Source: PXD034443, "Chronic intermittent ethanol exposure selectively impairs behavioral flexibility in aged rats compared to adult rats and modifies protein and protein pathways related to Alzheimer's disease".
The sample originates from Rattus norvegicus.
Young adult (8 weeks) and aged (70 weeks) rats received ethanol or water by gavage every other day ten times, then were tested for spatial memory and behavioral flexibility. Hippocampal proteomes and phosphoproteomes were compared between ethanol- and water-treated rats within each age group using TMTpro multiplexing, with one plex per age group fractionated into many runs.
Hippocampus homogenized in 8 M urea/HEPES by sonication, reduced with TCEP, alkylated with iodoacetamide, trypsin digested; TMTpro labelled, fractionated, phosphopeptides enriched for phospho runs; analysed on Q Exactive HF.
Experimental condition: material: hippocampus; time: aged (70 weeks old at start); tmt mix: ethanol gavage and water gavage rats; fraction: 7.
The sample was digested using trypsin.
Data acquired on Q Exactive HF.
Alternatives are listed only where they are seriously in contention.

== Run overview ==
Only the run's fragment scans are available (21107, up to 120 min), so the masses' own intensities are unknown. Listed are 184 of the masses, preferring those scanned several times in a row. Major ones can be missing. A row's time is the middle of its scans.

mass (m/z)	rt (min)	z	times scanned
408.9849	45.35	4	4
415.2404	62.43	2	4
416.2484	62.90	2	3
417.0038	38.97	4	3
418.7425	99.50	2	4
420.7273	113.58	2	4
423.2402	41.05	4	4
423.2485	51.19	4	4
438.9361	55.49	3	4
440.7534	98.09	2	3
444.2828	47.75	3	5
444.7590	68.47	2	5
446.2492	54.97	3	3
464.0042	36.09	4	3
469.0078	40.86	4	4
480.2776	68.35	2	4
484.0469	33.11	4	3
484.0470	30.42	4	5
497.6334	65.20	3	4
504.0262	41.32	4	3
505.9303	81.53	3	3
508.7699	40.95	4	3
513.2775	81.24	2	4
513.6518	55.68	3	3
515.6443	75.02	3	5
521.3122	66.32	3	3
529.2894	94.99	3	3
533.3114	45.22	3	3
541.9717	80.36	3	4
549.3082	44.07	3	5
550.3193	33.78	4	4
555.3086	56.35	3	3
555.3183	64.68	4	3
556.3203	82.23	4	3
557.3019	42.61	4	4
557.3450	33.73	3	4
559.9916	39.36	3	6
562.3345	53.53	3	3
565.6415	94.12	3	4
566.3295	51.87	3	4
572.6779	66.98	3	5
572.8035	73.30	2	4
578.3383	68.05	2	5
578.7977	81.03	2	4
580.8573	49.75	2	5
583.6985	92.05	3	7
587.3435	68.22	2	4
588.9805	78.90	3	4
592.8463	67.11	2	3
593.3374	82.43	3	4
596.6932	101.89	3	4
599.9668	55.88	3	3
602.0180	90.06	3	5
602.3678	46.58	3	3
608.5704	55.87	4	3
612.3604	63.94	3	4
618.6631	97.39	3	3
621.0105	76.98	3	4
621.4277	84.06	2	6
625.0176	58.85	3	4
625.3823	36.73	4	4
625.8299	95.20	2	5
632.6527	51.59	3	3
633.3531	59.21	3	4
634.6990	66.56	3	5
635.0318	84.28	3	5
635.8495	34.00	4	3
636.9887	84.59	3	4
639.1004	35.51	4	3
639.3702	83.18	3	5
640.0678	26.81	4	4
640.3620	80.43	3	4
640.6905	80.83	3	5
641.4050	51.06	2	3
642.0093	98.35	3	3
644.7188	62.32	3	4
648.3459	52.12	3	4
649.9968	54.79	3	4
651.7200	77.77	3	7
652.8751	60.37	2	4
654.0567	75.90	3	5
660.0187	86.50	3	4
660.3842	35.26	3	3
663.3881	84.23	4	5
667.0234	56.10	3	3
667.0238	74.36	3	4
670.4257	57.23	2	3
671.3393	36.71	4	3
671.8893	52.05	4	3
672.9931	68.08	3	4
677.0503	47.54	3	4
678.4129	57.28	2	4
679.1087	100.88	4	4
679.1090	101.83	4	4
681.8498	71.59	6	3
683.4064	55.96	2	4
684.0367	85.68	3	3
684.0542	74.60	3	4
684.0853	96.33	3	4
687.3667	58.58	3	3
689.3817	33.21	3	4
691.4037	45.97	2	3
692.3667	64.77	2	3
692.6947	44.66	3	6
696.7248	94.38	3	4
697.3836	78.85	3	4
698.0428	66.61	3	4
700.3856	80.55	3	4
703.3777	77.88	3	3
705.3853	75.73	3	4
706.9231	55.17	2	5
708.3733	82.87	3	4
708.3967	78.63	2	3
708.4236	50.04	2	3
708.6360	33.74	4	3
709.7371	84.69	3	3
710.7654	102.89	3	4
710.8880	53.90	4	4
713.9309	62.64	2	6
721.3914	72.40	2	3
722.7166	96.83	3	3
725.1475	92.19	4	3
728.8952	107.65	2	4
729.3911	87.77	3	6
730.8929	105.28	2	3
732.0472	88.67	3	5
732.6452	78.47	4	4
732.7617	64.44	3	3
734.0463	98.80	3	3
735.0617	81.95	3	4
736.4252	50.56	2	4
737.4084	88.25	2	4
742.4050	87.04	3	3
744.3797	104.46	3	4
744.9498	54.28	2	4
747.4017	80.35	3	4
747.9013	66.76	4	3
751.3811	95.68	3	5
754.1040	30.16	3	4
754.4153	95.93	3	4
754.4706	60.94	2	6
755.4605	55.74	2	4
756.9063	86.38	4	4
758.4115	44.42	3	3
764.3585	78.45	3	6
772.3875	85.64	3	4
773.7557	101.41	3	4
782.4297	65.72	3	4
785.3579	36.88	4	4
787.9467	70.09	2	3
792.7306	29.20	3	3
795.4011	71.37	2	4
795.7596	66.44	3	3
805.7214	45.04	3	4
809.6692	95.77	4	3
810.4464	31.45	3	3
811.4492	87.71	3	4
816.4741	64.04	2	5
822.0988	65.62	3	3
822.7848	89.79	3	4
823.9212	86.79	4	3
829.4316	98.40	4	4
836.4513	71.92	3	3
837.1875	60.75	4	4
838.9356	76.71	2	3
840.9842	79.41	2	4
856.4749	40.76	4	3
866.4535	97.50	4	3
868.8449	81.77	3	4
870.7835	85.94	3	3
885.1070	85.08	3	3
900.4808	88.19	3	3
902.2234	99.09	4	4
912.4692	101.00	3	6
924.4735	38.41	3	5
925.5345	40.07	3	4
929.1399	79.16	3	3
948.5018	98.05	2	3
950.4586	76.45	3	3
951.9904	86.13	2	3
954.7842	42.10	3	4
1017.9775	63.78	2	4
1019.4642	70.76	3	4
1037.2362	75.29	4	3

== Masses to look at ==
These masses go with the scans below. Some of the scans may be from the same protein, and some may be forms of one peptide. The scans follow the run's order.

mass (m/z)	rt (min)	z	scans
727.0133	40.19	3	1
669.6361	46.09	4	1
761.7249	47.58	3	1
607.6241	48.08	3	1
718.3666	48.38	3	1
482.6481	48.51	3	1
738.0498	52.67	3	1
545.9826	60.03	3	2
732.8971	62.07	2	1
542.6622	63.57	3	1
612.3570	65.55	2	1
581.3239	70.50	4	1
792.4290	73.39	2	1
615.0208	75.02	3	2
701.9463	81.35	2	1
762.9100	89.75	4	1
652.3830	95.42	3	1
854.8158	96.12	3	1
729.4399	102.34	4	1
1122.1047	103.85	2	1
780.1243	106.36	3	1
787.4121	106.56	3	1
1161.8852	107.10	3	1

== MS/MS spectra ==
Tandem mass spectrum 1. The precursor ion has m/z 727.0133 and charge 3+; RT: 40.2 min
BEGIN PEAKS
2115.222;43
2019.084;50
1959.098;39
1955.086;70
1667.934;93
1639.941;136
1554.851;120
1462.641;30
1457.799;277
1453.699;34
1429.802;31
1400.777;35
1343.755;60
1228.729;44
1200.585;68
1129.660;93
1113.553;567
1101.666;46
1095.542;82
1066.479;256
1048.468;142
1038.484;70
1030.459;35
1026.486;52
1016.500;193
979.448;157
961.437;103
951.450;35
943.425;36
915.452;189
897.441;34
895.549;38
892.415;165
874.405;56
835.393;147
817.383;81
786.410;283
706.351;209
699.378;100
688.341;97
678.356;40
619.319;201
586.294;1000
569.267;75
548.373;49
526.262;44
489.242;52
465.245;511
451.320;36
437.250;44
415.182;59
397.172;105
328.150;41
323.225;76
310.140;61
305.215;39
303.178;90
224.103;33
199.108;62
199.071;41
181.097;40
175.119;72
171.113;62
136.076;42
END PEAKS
Best match: [TMTpro]-C[Carbamidomethyl]PGSEGSSPTESIPGEGAR
Est. probability: 99%
Labelled peaks: 171.113 is internal PT-CO, 175.119 is y1, 181.097 is internal PT-H2O, 199.108 is internal PT, 303.178 is y3, 305.215 is tag ion, 310.140 is internal PTE-H2O, 328.150 is internal PTE, 415.182 is internal SPTE, 437.250 is a1, 465.245 is b1, 489.242 is y5, 569.267 is y6-NH3, 586.294 is y6, 619.319 is b3, 678.356 is a4, 688.341 is b4-H2O, 699.378 is y7, 706.351 is b4, 786.410 is y8, 817.383 is b5-H2O, 835.393 is b5, 874.405 is b6-H2O, 892.415 is b6, 897.441 is y9-H2O, 915.452 is y9, 951.450 is a7, 961.437 is b7-H2O, 979.448 is b7, 1016.500 is y10, 1038.484 is a8, 1048.468 is b8-H2O, 1066.479 is b8, 1095.542 is y11-H2O, 1113.553 is y11, 1200.585 is y12, 1462.641 is b12-H2O

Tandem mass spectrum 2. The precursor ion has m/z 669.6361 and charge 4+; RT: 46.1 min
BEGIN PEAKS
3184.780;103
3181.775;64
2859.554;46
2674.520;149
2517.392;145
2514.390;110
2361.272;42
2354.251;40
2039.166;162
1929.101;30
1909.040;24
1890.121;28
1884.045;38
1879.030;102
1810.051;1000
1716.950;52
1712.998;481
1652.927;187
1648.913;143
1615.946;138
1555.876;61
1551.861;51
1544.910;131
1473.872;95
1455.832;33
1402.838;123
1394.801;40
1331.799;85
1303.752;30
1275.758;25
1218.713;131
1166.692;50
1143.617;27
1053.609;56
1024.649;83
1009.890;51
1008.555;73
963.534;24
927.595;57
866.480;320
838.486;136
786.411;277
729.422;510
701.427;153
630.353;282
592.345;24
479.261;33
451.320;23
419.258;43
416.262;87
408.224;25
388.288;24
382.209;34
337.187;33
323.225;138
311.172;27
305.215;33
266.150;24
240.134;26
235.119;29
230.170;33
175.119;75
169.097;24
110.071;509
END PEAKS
Best match: [TMTpro]-GGPNVHPPAAAAIK[TMTpro]PSADQIR
Est. probability: 99%
Labelled peaks: 110.071 is imm. H, 169.097 is internal PA, 175.119 is y1, 235.119 is internal HP, 240.134 is internal PAA, 266.150 is y4^2+, 305.215 is tag ion, 311.172 is internal PNV, 337.187 is internal PPAA, 382.209 is internal PAAAA, 408.224 is internal PPAAA, 416.262 is y3, 419.258 is b2, 479.261 is internal PPAAAA, 630.353 is b4, 701.427 is a5, 729.422 is b5, 786.411 is y7, 838.486 is a6, 866.480 is b6, 963.534 is b7, 1218.713 is y8, 1331.799 is y9, 1402.838 is y10, 1473.872 is y11, 1544.910 is y12, 1615.946 is y13, 1712.998 is y14, 1810.051 is y15, 1890.121 is b14, 1929.101 is y16-H2O

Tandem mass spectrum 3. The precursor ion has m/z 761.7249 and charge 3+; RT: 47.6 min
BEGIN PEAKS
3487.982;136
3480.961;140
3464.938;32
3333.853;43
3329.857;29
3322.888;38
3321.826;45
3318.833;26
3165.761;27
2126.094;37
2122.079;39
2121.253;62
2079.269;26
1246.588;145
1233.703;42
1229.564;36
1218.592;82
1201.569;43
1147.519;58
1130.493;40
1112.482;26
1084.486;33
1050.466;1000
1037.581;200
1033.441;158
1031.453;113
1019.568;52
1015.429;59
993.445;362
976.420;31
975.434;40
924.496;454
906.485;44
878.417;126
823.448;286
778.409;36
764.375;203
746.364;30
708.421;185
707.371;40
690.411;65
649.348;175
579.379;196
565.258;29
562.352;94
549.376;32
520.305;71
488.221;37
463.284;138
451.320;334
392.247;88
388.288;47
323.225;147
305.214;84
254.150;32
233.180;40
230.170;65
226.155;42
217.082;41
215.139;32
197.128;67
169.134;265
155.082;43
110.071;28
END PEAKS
Best match: [TMTpro]-SAGEDNDGPVLTDEQK[TMTpro]
Est. probability: 99%
Labelled peaks: 155.082 is internal GP, 169.134 is internal PV-CO, 197.128 is internal PV, 215.139 is internal LT, 217.082 is internal TD, 254.150 is internal GPV, 305.214 is tag ion, 392.247 is b1, 451.320 is y1, 463.284 is b2, 520.305 is b3, 562.352 is y2-NH3, 579.379 is y2, 649.348 is b4, 690.411 is y3-H2O, 708.421 is y3, 746.364 is b5-H2O, 764.375 is b5, 823.448 is y4, 878.417 is b6, 906.485 is y5-H2O, 924.496 is y5, 975.434 is b7-H2O, 976.420 is b7-NH3, 993.445 is b7, 1019.568 is y6-H2O, 1033.441 is b8-NH3, 1037.581 is y6, 1050.466 is b8, 1130.493 is b9-NH3, 1147.519 is b9, 1218.592 is a10, 1229.564 is b10-NH3, 1233.703 is y8, 1246.588 is b10

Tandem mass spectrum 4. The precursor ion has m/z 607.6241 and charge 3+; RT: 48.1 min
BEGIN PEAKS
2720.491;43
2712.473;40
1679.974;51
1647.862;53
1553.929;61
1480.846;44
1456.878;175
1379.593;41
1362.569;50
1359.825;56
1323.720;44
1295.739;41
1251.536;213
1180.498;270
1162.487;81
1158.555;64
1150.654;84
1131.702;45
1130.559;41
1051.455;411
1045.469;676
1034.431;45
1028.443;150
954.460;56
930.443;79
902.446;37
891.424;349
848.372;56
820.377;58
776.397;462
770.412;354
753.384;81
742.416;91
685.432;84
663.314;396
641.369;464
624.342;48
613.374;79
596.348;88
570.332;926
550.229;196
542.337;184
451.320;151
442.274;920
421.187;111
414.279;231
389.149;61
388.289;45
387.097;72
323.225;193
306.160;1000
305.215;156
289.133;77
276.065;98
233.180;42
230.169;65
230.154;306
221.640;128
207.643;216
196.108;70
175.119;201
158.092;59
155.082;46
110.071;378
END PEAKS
Best match: [TMTpro]-HQAEC[Carbamidomethyl]DLLEDMR
Est. probability: 99%
Labelled peaks: 110.071 is imm. H, 158.092 is y1-NH3, 175.119 is y1, 221.640 is b1^2+, 276.065 is internal C[Carbamidomethyl]D, 289.133 is y2-NH3, 305.215 is tag ion, 306.160 is y2, 389.149 is internal C[Carbamidomethyl]DL, 414.279 is a1, 421.187 is y3, 442.274 is b1, 542.337 is a2, 550.229 is y4, 570.332 is b2, 613.374 is a3, 624.342 is b3-NH3, 641.369 is b3, 663.314 is y5, 742.416 is a4, 753.384 is b4-NH3, 770.412 is b4, 776.397 is y6, 891.424 is y7, 902.446 is a5, 930.443 is b5, 1028.443 is b6-NH3, 1034.431 is y8-NH3, 1045.469 is b6, 1051.455 is y8, 1130.559 is a7, 1158.555 is b7, 1162.487 is y9-H2O, 1180.498 is y9, 1251.536 is y10, 1362.569 is y11-NH3, 1379.593 is y11

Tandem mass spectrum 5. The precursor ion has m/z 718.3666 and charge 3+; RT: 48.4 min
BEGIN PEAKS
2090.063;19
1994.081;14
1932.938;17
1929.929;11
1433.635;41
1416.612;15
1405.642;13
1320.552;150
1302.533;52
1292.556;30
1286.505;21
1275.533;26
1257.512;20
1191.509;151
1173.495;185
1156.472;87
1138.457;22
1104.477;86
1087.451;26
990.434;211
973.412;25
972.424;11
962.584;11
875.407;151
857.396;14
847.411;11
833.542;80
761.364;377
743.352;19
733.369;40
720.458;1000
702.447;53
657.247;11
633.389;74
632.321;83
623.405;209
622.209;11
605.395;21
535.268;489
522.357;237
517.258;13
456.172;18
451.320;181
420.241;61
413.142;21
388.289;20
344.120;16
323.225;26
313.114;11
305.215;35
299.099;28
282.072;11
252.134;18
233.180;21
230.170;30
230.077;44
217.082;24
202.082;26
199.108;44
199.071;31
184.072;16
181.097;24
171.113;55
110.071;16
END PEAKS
Best match: [TMTpro]-DDPENDNSELPTAK[TMTpro]
Est. probability: 99%
Labelled peaks: 171.113 is internal PT-CO, 181.097 is internal PT-H2O, 184.072 is internal NS-H2O, 199.071 is internal SE-H2O, 199.108 is internal PT, 202.082 is internal NS, 217.082 is internal SE, 230.077 is internal ND, 305.215 is tag ion, 344.120 is internal NDN, 420.241 is b1, 451.320 is y1, 456.172 is internal DPEN, 517.258 is b2-H2O, 522.357 is y2, 535.268 is b2, 605.395 is y3-H2O, 623.405 is y3, 632.321 is b3, 657.247 is internal PENDNS, 702.447 is y4-H2O, 720.458 is y4, 733.369 is a4, 743.352 is b4-H2O, 761.364 is b4, 833.542 is y5, 847.411 is a5, 857.396 is b5-H2O, 875.407 is b5, 962.584 is y6, 972.424 is b6-H2O, 973.412 is b6-NH3, 990.434 is b6, 1087.451 is b7-NH3, 1104.477 is b7, 1173.495 is b8-H2O, 1191.509 is b8, 1292.556 is a9, 1302.533 is b9-H2O, 1320.552 is b9, 1405.642 is a10, 1416.612 is b10-NH3, 1433.635 is b10

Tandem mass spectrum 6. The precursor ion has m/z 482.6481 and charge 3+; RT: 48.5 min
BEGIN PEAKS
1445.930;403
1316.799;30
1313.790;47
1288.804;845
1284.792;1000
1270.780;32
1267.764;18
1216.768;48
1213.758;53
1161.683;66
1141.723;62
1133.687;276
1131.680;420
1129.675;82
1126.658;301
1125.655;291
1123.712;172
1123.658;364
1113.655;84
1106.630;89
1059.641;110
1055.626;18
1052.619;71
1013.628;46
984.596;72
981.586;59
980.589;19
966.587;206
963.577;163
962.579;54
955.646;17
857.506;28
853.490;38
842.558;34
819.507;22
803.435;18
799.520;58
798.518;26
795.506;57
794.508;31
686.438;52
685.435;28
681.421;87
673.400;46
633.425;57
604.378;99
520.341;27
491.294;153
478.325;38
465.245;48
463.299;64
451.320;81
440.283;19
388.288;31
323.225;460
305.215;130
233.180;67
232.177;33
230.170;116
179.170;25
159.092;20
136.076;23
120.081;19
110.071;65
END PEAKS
Best match: none found

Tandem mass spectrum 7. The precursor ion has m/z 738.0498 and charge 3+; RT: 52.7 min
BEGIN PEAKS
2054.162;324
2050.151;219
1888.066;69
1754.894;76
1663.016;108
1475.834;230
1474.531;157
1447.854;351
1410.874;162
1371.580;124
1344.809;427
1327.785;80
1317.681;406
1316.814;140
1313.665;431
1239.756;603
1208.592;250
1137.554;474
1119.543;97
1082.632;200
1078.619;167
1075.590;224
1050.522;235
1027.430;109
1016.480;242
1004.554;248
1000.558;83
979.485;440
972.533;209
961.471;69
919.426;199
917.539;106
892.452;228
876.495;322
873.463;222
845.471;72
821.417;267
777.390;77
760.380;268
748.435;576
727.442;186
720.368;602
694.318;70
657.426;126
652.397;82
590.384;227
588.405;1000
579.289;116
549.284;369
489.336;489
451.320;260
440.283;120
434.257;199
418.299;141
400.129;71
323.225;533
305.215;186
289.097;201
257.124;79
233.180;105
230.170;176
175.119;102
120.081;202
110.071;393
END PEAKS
Best match: [TMTpro]-LAVC[Carbamidomethyl]QQASASATPTSRPY
Est. probability: 99%
Labelled peaks: 305.215 is tag ion, 418.299 is b1, 489.336 is b2, 588.405 is b3, 720.368 is y6, 748.435 is b4, 821.417 is y7, 876.495 is b5, 892.452 is y8, 961.471 is y9-H2O, 979.485 is y9, 1004.554 is b6, 1050.522 is y10, 1075.590 is b7, 1119.543 is y11-H2O, 1137.554 is y11, 1208.592 is y12

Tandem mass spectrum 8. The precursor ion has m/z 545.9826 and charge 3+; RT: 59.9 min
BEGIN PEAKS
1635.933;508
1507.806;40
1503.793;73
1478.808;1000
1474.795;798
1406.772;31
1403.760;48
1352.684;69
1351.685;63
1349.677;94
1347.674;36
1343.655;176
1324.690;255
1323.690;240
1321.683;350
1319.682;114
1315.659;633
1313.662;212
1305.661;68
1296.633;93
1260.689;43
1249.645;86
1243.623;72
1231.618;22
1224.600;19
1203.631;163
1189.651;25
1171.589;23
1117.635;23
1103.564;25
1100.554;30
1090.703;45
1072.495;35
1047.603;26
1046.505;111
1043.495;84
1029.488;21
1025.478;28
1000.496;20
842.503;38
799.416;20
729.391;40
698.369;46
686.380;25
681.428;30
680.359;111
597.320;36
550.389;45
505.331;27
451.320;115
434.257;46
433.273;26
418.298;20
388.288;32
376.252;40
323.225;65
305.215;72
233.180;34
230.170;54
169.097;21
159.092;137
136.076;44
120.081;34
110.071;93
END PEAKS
Best match: not identified

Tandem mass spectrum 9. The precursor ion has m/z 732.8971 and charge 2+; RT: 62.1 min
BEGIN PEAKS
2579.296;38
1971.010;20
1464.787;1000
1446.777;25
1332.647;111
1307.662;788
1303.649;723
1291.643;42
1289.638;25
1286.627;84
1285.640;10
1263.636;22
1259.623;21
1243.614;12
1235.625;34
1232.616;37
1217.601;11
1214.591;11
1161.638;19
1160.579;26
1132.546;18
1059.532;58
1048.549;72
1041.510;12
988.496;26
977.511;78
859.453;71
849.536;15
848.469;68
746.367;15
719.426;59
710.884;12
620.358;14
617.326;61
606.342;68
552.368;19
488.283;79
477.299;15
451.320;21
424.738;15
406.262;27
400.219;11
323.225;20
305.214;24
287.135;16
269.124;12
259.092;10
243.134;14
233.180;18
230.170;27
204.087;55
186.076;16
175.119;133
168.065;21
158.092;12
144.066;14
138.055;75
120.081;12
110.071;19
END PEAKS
Best match: [TMTpro]-TAELEEALER
Est. probability: 99%
Labelled peaks: 158.092 is y1-NH3, 175.119 is y1, 287.135 is y2-NH3, 305.214 is tag ion, 400.219 is y3-NH3, 406.262 is b1, 477.299 is b2, 488.283 is y4, 606.342 is b3, 617.326 is y5, 719.426 is b4, 746.367 is y6, 848.469 is b5, 859.453 is y7, 977.511 is b6, 988.496 is y8, 1048.549 is b7, 1059.532 is y9, 1161.638 is b8, 1464.787 is precursor

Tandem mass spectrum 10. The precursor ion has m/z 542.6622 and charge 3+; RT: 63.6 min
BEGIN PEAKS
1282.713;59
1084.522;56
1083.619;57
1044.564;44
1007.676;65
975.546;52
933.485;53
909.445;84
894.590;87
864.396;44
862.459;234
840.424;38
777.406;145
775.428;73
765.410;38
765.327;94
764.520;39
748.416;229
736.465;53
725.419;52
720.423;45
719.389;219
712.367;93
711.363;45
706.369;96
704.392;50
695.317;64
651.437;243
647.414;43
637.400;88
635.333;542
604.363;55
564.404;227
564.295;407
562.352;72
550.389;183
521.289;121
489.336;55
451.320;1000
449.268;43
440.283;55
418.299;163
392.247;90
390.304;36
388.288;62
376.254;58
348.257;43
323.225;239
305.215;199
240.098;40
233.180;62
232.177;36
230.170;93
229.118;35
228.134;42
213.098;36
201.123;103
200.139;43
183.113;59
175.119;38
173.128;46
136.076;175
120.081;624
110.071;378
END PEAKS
Best match: [TMTpro]-SENLNLSIK[TMTpro]
Est. probability: 99%
Labelled peaks: 305.215 is tag ion, 392.247 is b1, 451.320 is y1, 521.289 is b2, 564.404 is y2, 635.333 is b3, 651.437 is y3, 720.423 is a4, 748.416 is b4, 764.520 is y4, 862.459 is b5, 975.546 is b6, 1044.564 is b7-H2O

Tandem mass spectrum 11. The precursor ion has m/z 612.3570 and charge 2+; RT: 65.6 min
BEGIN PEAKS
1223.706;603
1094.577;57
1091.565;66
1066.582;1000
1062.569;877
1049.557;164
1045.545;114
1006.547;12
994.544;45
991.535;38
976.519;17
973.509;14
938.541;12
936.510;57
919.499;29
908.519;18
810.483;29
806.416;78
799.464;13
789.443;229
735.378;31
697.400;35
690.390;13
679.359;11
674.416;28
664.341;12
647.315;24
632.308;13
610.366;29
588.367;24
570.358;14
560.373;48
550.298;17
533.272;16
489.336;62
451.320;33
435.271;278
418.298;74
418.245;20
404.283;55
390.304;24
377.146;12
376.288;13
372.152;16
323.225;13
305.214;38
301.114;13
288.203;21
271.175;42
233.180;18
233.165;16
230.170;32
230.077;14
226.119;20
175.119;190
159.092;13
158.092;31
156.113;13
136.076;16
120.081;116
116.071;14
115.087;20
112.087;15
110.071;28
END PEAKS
Best match: [TMTpro]-LAANDFLR
Est. probability: 99%
Labelled peaks: 112.087 is imm. R-NH3, 120.081 is imm. F, 158.092 is y1-NH3, 175.119 is y1, 271.175 is y2-NH3, 288.203 is y2, 301.114 is internal AND, 305.214 is tag ion, 372.152 is internal AAND, 377.146 is internal NDF, 390.304 is a1, 418.245 is y3-NH3, 418.298 is b1, 435.271 is y3, 489.336 is b2, 533.272 is y4-NH3, 550.298 is y4, 560.373 is b3, 647.315 is y5-NH3, 664.341 is y5, 674.416 is b4, 735.378 is y6, 789.443 is b5, 806.416 is y7, 908.519 is a6, 936.510 is b6, 1223.706 is precursor

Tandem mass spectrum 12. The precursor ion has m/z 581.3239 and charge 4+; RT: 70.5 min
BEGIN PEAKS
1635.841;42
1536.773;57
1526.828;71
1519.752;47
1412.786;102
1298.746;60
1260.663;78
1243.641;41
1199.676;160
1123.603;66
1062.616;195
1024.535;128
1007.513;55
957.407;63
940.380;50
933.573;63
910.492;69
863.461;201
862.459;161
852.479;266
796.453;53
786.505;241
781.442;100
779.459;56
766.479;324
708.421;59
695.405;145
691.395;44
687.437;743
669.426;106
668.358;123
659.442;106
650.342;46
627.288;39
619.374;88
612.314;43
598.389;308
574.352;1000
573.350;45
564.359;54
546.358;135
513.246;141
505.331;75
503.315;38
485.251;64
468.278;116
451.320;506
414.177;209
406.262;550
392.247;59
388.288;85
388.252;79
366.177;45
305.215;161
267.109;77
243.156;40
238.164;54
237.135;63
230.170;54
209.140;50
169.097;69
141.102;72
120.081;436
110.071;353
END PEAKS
Best match: [TMTpro]-TPALVFEHVNNTD[Dehydrated]FK[TMTpro]
Est. probability: 85%
Next best: another sequence or form (15%)
Labelled peaks: 110.071 is imm. H, 120.081 is imm. F, 141.102 is internal PA-CO, 169.097 is internal PA, 209.140 is internal HV-CO, 237.135 is internal HV, 267.109 is internal EH, 305.215 is tag ion, 366.177 is internal EHV, 406.262 is b1, 414.177 is internal FEH, 451.320 is y1, 503.315 is b2, 513.246 is internal VFEH, 546.358 is a3, 574.352 is b3, 598.389 is y2, 659.442 is a4, 669.426 is b4-H2O, 687.437 is b4, 695.405 is y3, 786.505 is b5, 796.453 is y4, 910.492 is y5, 933.573 is b6, 1007.513 is y6-NH3, 1024.535 is y6, 1062.616 is b7, 1123.603 is y7, 1199.676 is b8, 1243.641 is y8-NH3, 1260.663 is y8, 1298.746 is b9, 1412.786 is b10, 1519.752 is y10-NH3, 1526.828 is b11, 1536.773 is y10, 1635.841 is y11

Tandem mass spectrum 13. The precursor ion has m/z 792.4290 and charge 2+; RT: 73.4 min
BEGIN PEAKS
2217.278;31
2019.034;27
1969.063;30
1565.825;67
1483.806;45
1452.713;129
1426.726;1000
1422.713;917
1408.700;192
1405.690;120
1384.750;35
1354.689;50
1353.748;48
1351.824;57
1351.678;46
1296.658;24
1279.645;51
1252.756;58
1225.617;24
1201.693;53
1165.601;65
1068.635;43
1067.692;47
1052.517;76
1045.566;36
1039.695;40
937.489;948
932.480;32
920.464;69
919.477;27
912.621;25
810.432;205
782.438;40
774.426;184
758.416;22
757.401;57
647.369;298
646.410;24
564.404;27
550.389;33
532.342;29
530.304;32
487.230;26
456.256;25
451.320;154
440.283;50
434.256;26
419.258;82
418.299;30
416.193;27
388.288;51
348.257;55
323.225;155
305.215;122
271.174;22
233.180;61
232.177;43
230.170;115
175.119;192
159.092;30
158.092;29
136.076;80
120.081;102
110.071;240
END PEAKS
Best match: [TMTpro]-NLDYPFGNALR
Est. probability: 99%
Labelled peaks: 120.081 is imm. F, 136.076 is imm. Y, 158.092 is y1-NH3, 175.119 is y1, 271.174 is y2-NH3, 305.215 is tag ion, 416.193 is internal PFGN, 419.258 is b1, 456.256 is y4-NH3, 487.230 is internal PFGNA, 530.304 is y5, 532.342 is b2, 647.369 is b3, 757.401 is y7-NH3, 774.426 is y7, 782.438 is a4, 810.432 is b4, 920.464 is y8-NH3, 937.489 is y8, 1052.517 is y9, 1165.601 is y10, 1225.617 is b8, 1296.658 is b9

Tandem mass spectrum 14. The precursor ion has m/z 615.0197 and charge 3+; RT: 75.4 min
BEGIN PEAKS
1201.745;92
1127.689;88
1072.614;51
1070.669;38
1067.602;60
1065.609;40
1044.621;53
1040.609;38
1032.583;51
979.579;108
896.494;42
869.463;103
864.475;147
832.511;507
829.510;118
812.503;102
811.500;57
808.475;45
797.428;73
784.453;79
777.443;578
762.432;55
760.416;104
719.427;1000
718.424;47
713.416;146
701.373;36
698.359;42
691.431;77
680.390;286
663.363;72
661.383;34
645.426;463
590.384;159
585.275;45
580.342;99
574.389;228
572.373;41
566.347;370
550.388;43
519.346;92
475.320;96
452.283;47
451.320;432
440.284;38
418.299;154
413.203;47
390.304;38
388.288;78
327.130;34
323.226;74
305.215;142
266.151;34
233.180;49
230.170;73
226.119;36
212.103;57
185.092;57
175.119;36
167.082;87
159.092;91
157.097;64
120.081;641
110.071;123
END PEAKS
Best match: [TMTpro]-ITAEIFSPNDK[TMTpro]
Est. probability: 99%
Labelled peaks: 120.081 is imm. F, 157.097 is internal SP-CO, 167.082 is internal SP-H2O, 185.092 is internal SP, 212.103 is internal PN, 305.215 is tag ion, 327.130 is internal PND, 390.304 is a1, 418.299 is b1, 451.320 is y1, 519.346 is b2, 566.347 is y2, 572.373 is b3-H2O, 590.384 is b3, 663.363 is y3-NH3, 680.390 is y3, 691.431 is a4, 719.427 is b4, 760.416 is y4-NH3, 777.443 is y4, 832.511 is b5, 864.475 is y5, 979.579 is b6
Likely also present: [TMTpro]-GIVAPSVEAFDK[TMTpro] (3+, m/z 614.36): 475.320 is b2, 574.389 is b3, 645.426 is b4, 713.416 is y3, 784.453 is y4, 829.510 is b6

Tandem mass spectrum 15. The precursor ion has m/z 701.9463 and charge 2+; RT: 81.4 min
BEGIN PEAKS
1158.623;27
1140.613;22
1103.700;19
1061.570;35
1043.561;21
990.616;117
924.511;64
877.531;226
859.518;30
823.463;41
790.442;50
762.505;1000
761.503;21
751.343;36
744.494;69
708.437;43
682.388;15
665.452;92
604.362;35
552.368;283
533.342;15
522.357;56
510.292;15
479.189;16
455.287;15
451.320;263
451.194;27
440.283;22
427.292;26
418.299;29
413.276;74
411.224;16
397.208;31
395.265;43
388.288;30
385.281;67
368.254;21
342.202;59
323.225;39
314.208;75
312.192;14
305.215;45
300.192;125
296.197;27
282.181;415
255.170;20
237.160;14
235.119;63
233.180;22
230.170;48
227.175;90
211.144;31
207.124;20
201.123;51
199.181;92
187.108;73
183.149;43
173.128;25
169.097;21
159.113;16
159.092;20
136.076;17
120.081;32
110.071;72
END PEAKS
Best match: VSIILDPLTK[TMTpro]
Est. probability: 99%
Labelled peaks: 159.113 is a2, 169.097 is b2-H2O, 173.128 is internal SI-CO, 183.149 is internal PL-CO, 187.108 is b2, 199.181 is internal II-CO, 201.123 is internal SI, 211.144 is internal PL, 227.175 is internal II, 282.181 is b3-H2O, 296.197 is internal SII-H2O, 300.192 is b3, 305.215 is tag ion, 312.192 is internal PLT, 314.208 is internal SII, 342.202 is internal ILD, 385.281 is a4, 395.265 is b4-H2O, 413.276 is b4, 427.292 is internal SIIL, 451.320 is y1, 455.287 is internal IILD, 552.368 is y2, 665.452 is y3, 744.494 is y4-H2O, 762.505 is y4, 859.518 is y5-H2O, 877.531 is y5, 990.616 is y6, 1103.700 is y7

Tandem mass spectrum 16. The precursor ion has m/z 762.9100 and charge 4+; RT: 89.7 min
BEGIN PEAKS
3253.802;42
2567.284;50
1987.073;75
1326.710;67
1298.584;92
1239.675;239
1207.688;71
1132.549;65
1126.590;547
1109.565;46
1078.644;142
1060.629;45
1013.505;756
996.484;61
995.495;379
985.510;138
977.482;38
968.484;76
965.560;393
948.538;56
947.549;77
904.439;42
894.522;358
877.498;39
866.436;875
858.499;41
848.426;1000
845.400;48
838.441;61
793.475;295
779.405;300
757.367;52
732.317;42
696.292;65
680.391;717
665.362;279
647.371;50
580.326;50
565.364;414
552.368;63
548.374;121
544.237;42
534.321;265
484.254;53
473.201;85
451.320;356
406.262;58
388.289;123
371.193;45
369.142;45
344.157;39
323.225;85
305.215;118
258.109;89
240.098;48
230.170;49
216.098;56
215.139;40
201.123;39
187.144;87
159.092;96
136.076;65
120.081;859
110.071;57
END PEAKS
Best match: [TMTpro]-TQMNSFLLSTASQQEIATLDNK[TMTpro]
Est. probability: 99%
Labelled peaks: 120.081 is imm. F, 187.144 is internal TL-CO, 201.123 is internal LS, 215.139 is internal TL, 216.098 is internal SQ, 240.098 is internal QE-H2O, 258.109 is internal QE, 305.215 is tag ion, 344.157 is internal SQQ, 371.193 is internal QEI, 406.262 is b1, 451.320 is y1, 473.201 is internal SQQE, 534.321 is b2, 565.364 is y2, 665.362 is b3, 680.391 is y3, 779.405 is b4, 793.475 is y4, 838.441 is a5, 848.426 is b5-H2O, 866.436 is b5, 877.498 is y5-NH3, 894.522 is y5, 947.549 is y6-H2O, 948.538 is y6-NH3, 965.560 is y6, 985.510 is a6, 995.495 is b6-H2O, 996.484 is b6-NH3, 1013.505 is b6, 1060.629 is y7-H2O, 1078.644 is y7, 1109.565 is b7-NH3, 1126.590 is b7, 1207.688 is y8, 1239.675 is b8, 1326.710 is b9

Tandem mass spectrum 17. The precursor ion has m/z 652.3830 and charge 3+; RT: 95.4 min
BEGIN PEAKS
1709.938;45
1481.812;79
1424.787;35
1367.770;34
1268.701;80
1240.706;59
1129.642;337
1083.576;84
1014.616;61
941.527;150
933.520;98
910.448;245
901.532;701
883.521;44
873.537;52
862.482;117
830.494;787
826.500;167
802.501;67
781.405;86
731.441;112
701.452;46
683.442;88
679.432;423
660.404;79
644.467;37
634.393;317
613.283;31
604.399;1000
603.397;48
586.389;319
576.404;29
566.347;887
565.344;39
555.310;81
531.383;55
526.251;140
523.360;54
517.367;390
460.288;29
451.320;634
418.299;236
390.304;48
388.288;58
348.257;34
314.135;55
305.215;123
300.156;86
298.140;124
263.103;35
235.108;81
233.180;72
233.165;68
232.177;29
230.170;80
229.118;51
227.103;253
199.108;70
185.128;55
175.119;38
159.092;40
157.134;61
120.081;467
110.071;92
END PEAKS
Best match: [TMTpro]-LVSPEALDFLDK[TMTpro]
Est. probability: 99%
Labelled peaks: 120.081 is imm. F, 157.134 is internal AL-CO, 185.128 is internal AL, 199.108 is internal PE-CO, 227.103 is internal PE, 229.118 is internal LD, 235.108 is internal DF-CO, 263.103 is internal DF, 298.140 is internal PEA, 300.156 is internal ALD, 305.215 is tag ion, 314.135 is internal SPE, 390.304 is a1, 418.299 is b1, 451.320 is y1, 517.367 is b2, 526.251 is internal PEALD, 566.347 is y2, 576.404 is a3, 586.389 is b3-H2O, 604.399 is b3, 679.432 is y3, 683.442 is b4-H2O, 701.452 is b4, 802.501 is a5, 826.500 is y4, 830.494 is b5, 873.537 is a6, 883.521 is b6-H2O, 901.532 is b6, 941.527 is y5, 1014.616 is b7, 1129.642 is b8

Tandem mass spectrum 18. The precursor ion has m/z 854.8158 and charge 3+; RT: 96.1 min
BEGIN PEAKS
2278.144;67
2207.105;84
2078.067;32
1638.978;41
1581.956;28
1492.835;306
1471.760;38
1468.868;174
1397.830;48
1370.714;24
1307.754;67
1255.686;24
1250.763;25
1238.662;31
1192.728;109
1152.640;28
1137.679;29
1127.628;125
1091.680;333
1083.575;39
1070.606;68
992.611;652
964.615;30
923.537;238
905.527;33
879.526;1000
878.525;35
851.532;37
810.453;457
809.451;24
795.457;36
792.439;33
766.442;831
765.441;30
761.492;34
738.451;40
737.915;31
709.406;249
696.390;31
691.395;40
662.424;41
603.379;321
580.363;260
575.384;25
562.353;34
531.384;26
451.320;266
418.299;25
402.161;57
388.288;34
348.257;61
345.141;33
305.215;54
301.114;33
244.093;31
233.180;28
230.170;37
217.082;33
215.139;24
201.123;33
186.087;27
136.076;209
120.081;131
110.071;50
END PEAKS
Best match: [TMTpro]-GQLYLLVTDQGFLTEEK[TMTpro]
Est. probability: 99%
Labelled peaks: 120.081 is imm. F, 136.076 is imm. Y, 186.087 is internal QG, 201.123 is internal VT, 215.139 is internal LT, 217.082 is internal TD, 244.093 is internal DQ, 301.114 is internal DQG, 305.215 is tag ion, 345.141 is internal TDQ, 402.161 is internal TDQG, 451.320 is y1, 562.353 is y2-H2O, 575.384 is a3, 580.363 is y2, 603.379 is b3, 691.395 is y3-H2O, 709.406 is y3, 738.451 is a4, 766.442 is b4, 792.439 is y4-H2O, 810.453 is y4, 851.532 is a5, 879.526 is b5, 905.527 is y5-H2O, 923.537 is y5, 964.615 is a6, 992.611 is b6, 1070.606 is y6, 1091.680 is b7, 1127.628 is y7, 1192.728 is b8, 1238.662 is y8-NH3, 1255.686 is y8, 1307.754 is b9, 1370.714 is y9, 1471.760 is y10, 1492.835 is b11

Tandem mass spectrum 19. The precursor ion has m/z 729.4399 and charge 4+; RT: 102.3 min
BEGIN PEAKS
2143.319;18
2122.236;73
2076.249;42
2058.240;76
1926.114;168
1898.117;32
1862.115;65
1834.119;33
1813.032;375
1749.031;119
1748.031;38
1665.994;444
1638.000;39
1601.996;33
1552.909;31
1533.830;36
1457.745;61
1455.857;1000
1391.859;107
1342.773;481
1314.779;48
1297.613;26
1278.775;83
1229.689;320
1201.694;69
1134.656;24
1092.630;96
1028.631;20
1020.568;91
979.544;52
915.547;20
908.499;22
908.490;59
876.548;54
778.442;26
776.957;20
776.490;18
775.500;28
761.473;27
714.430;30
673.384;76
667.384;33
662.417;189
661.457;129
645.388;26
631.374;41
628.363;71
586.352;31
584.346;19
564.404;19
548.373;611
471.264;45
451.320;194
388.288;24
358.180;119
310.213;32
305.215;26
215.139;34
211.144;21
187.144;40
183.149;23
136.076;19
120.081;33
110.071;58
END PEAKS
Best match: [TMTpro]-ELTLM[Oxidation]ALHIIPLM[Oxidation]LLTINPK[TMTpro]
Est. probability: 99%
Labelled peaks: 110.071 is imm. H, 183.149 is internal IP-CO, 187.144 is internal LT-CO, 211.144 is internal IP, 215.139 is internal LT, 305.215 is tag ion, 358.180 is internal PLM[Oxidation], 451.320 is y1, 471.264 is internal IPLM[Oxidation], 548.373 is y2, 584.346 is internal PLM[Oxidation]LL, 645.388 is y3-NH3, 662.417 is y3, 761.473 is b4, 775.500 is y4, 776.957 is b11^2+, 876.548 is y5, 915.547 is b6-CH4SO, 979.544 is b6, 1028.631 is b7-CH4SO, 1092.630 is b7, 1201.694 is a8, 1229.689 is b8, 1278.775 is b9-CH4SO, 1314.779 is a9, 1342.773 is b9, 1391.859 is b10-CH4SO, 1455.857 is b10, 1552.909 is b11, 1601.996 is b12-CH4SO, 1638.000 is a12, 1665.994 is b12, 1749.031 is b13-CH4SO, 1813.032 is b13, 1862.115 is b14-CH4SO, 1898.117 is a14, 1926.114 is b14, 2076.249 is b16-CH4SO, 2122.236 is b16-H2O

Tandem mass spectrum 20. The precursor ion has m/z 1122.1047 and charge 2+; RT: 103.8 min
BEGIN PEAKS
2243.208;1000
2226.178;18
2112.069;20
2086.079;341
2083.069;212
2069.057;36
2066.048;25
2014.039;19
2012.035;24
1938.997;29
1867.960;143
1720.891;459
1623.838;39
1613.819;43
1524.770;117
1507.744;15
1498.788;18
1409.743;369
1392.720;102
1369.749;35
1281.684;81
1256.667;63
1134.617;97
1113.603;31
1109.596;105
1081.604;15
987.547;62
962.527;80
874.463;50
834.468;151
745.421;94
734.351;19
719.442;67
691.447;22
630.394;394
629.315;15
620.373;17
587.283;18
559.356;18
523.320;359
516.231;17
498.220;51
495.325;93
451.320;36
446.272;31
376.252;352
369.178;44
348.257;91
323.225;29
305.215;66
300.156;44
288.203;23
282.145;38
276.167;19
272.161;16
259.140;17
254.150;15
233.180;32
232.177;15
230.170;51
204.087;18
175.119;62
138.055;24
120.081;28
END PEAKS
Best match: [TMTpro]-AFPVDQFFLEDALAVTR
Est. probability: 99%
Labelled peaks: 120.081 is imm. F, 175.119 is y1, 254.150 is internal AVT-H2O, 259.140 is y2-NH3, 272.161 is internal AVT, 276.167 is y2, 300.156 is internal DAL, 305.215 is tag ion, 348.257 is a1, 376.252 is b1, 446.272 is y4, 495.325 is a2, 523.320 is b2, 559.356 is y5, 587.283 is internal PVDQF, 620.373 is b3, 630.394 is y6, 691.447 is a4, 719.442 is b4, 734.351 is internal PVDQFF, 745.421 is y7, 834.468 is b5, 874.463 is y8, 962.527 is b6, 987.547 is y9, 1081.604 is a7, 1109.596 is b7, 1134.617 is y10, 1256.667 is b8, 1281.684 is y11, 1369.749 is b9, 1392.720 is y12-NH3, 1409.743 is y12, 1498.788 is b10, 1507.744 is y13-NH3, 1524.770 is y13, 1613.819 is b11, 1623.838 is y14, 1720.891 is y15, 1867.960 is y16, 2243.208 is precursor

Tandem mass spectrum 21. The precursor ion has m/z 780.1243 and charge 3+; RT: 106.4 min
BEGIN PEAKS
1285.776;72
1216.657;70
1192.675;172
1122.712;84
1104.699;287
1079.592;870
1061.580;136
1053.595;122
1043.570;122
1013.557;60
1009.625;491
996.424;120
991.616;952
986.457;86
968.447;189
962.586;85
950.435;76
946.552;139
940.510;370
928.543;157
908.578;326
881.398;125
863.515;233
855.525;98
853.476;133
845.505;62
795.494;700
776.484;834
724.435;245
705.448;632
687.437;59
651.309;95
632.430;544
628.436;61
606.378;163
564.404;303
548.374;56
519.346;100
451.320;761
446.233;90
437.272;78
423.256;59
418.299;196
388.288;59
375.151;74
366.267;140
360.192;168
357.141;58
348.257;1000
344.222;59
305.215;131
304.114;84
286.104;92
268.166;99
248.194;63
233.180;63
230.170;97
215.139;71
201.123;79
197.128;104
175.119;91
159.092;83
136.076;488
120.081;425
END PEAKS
Best match: [TMTpro]-TLIYITLYISEC[Carbamidomethyl]LK[TMTpro]
Est. probability: 98%
Labelled peaks: 136.076 is imm. Y, 197.128 is internal IT-H2O, 201.123 is internal IS, 215.139 is internal IT, 305.215 is tag ion, 451.320 is y1, 519.346 is b2, 564.404 is y2, 632.430 is b3, 724.435 is y3, 795.494 is b4, 853.476 is y4, 908.578 is b5, 940.510 is y5, 991.616 is b6-H2O, 1009.625 is b6, 1053.595 is y6, 1104.699 is b7-H2O, 1122.712 is b7, 1216.657 is y7, 1285.776 is b8

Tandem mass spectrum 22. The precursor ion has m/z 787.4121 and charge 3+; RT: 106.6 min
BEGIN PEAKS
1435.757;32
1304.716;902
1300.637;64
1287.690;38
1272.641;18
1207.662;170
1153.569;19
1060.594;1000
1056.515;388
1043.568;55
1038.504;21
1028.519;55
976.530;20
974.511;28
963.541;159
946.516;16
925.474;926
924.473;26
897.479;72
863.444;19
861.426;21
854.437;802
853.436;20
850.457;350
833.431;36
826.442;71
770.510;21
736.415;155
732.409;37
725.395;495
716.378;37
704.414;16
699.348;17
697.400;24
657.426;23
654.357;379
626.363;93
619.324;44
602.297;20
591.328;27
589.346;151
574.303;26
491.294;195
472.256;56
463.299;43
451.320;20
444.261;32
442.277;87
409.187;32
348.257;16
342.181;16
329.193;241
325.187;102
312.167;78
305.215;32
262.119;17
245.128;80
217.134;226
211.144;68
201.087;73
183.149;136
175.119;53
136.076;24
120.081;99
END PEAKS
Best match: [TMTpro]-WYAEAMPFPLNFFLPGR
Est. probability: 99%
Labelled peaks: 120.081 is imm. F, 136.076 is imm. Y, 175.119 is y1, 183.149 is internal PL-CO, 201.087 is internal AE, 211.144 is internal PL, 217.134 is internal PF-CO, 245.128 is internal PF, 262.119 is internal NF, 305.215 is tag ion, 312.167 is y3-NH3, 325.187 is internal PLN, 329.193 is y3, 342.181 is internal PFP, 409.187 is internal NFF, 442.277 is y4, 463.299 is a1, 472.256 is internal FPLN, 491.294 is b1, 589.346 is y5, 619.324 is internal PLNFF, 626.363 is a2, 654.357 is b2, 697.400 is a3, 716.378 is internal PFPLNF, 725.395 is b3, 732.409 is internal PLNFFL, 736.415 is y6, 826.442 is a4, 833.431 is y7-NH3, 850.457 is y7, 854.437 is b4, 897.479 is a5, 925.474 is b5, 946.516 is y8-NH3, 963.541 is y8, 1028.519 is a6, 1038.504 is b6-H2O, 1043.568 is y9-NH3, 1056.515 is b6, 1060.594 is y9, 1153.569 is b7, 1207.662 is y10, 1272.641 is a8, 1287.690 is y11-NH3, 1300.637 is b8, 1304.716 is y11, 1435.757 is y12

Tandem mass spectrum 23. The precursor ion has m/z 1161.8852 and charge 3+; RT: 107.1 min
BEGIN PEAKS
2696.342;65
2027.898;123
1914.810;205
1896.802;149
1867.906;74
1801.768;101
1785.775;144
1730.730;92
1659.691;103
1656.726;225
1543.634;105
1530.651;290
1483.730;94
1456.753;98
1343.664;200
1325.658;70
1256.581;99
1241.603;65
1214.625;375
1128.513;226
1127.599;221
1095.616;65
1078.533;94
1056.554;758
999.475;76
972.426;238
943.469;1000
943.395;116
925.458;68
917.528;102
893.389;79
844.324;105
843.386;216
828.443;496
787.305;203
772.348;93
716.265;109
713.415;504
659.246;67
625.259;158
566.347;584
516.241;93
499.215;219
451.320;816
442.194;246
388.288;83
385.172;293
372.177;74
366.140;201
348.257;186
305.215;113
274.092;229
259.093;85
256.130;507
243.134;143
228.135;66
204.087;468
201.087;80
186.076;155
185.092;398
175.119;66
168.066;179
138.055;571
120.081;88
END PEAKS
Best match: [Acetyl]-AAAEGGC[Carbamidomethyl]GAGVEADRELEELLESALDDFDK[TMTpro]
Est. probability: 99%
Labelled peaks: 120.081 is imm. F, 185.092 is b2, 201.087 is internal AE, 228.135 is a3, 243.134 is internal EL, 256.130 is b3, 259.093 is internal EE, 305.215 is tag ion, 372.177 is internal ELE, 385.172 is b4, 442.194 is b5, 451.320 is y1, 499.215 is b6, 566.347 is y2, 659.246 is b7, 713.415 is y3, 716.265 is b8, 787.305 is b9, 828.443 is y4, 844.324 is b10, 893.389 is b18^2+, 925.458 is y5-H2O, 943.395 is b11, 943.469 is y5, 1056.554 is y6, 1127.599 is y7, 1214.625 is y8, 1325.658 is y9-H2O, 1343.664 is y9, 1456.753 is y10, 1543.634 is b16, 1656.726 is b17, 1785.775 is b18, 1896.802 is b19-H2O, 1914.810 is b19, 2027.898 is b20

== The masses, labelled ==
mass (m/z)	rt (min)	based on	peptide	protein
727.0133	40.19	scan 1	[TMTpro]-C[Carbamidomethyl]PGSEGSSPTESIPGEGAR	Sugp2
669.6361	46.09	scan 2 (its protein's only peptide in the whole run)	[TMTpro]-GGPNVHPPAAAAIK[TMTpro]PSADQIR	Phf3 (rests on one peptide)
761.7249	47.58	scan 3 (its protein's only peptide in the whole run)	[TMTpro]-SAGEDNDGPVLTDEQK[TMTpro]	Arl6ip4 (rests on one peptide)
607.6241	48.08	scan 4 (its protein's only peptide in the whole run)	[TMTpro]-HQAEC[Carbamidomethyl]DLLEDMR	Fchsd2 (rests on one peptide)
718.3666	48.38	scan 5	[TMTpro]-DDPENDNSELPTAK[TMTpro]	Usp7
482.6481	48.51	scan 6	unknown	-
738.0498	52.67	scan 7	[TMTpro]-LAVC[Carbamidomethyl]QQASASATPTSRPY	Slc25a18
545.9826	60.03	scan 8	unknown	-
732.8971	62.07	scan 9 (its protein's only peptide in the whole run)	[TMTpro]-TAELEEALER	Ppfia3 (rests on one peptide)
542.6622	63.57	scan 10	[TMTpro]-SENLNLSIK[TMTpro]	Bltp2
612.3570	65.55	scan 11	[TMTpro]-LAANDFLR	Slc25a18
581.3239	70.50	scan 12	[TMTpro]-TPALVFEHVNNTD[Dehydrated]FK[TMTpro]	Csnk2a1
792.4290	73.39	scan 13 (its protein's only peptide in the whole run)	[TMTpro]-NLDYPFGNALR	Naaa (rests on one peptide)
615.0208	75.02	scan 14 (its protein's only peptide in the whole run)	[TMTpro]-ITAEIFSPNDK[TMTpro]	Osbpl9 (rests on one peptide)
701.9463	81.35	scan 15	VSIILDPLTK[TMTpro]	Mt-nd4
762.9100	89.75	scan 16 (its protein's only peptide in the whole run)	[TMTpro]-TQMNSFLLSTASQQEIATLDNK[TMTpro]	Smarcd1 (rests on one peptide)
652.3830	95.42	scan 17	[TMTpro]-LVSPEALDFLDK[TMTpro]	Csnk2a1
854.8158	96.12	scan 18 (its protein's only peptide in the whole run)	[TMTpro]-GQLYLLVTDQGFLTEEK[TMTpro]	Mindy2 (rests on one peptide)
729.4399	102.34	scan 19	[TMTpro]-ELTLM[Oxidation]ALHIIPLM[Oxidation]LLTINPK[TMTpro]	Mt-nd4
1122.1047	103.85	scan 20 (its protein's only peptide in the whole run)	[TMTpro]-AFPVDQFFLEDALAVTR	Dhx57 (rests on one peptide)
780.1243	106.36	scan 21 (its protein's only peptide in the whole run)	[TMTpro]-TLIYITLYISEC[Carbamidomethyl]LK[TMTpro]	Arpc3 (rests on one peptide)
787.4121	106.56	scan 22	[TMTpro]-WYAEAMPFPLNFFLPGR	Mtx1
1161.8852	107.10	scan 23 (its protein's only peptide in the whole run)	[Acetyl]-AAAEGGC[Carbamidomethyl]GAGVEADRELEELLESALDDFDK[TMTpro]	Pex19 (rests on one peptide)

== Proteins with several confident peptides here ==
- Scans 7 and 11: 2 peptides of Mitochondrial glutamate carrier 2 (Slc25a18, Q505J6). These scans cover residues 88-95 and 141-158 of its 320 residues.
- Scans 12 and 17: 2 peptides of Casein kinase II subunit alpha (Csnk2a1, P19139). These scans cover residues 108-122 and 292-303 of its 391 residues.
- Scans 15 and 19: 2 peptides of NADH-ubiquinone oxidoreductase chain 4 (Mt-nd4, P05508). These scans cover residues 246-255 and 433-452 of its 459 residues.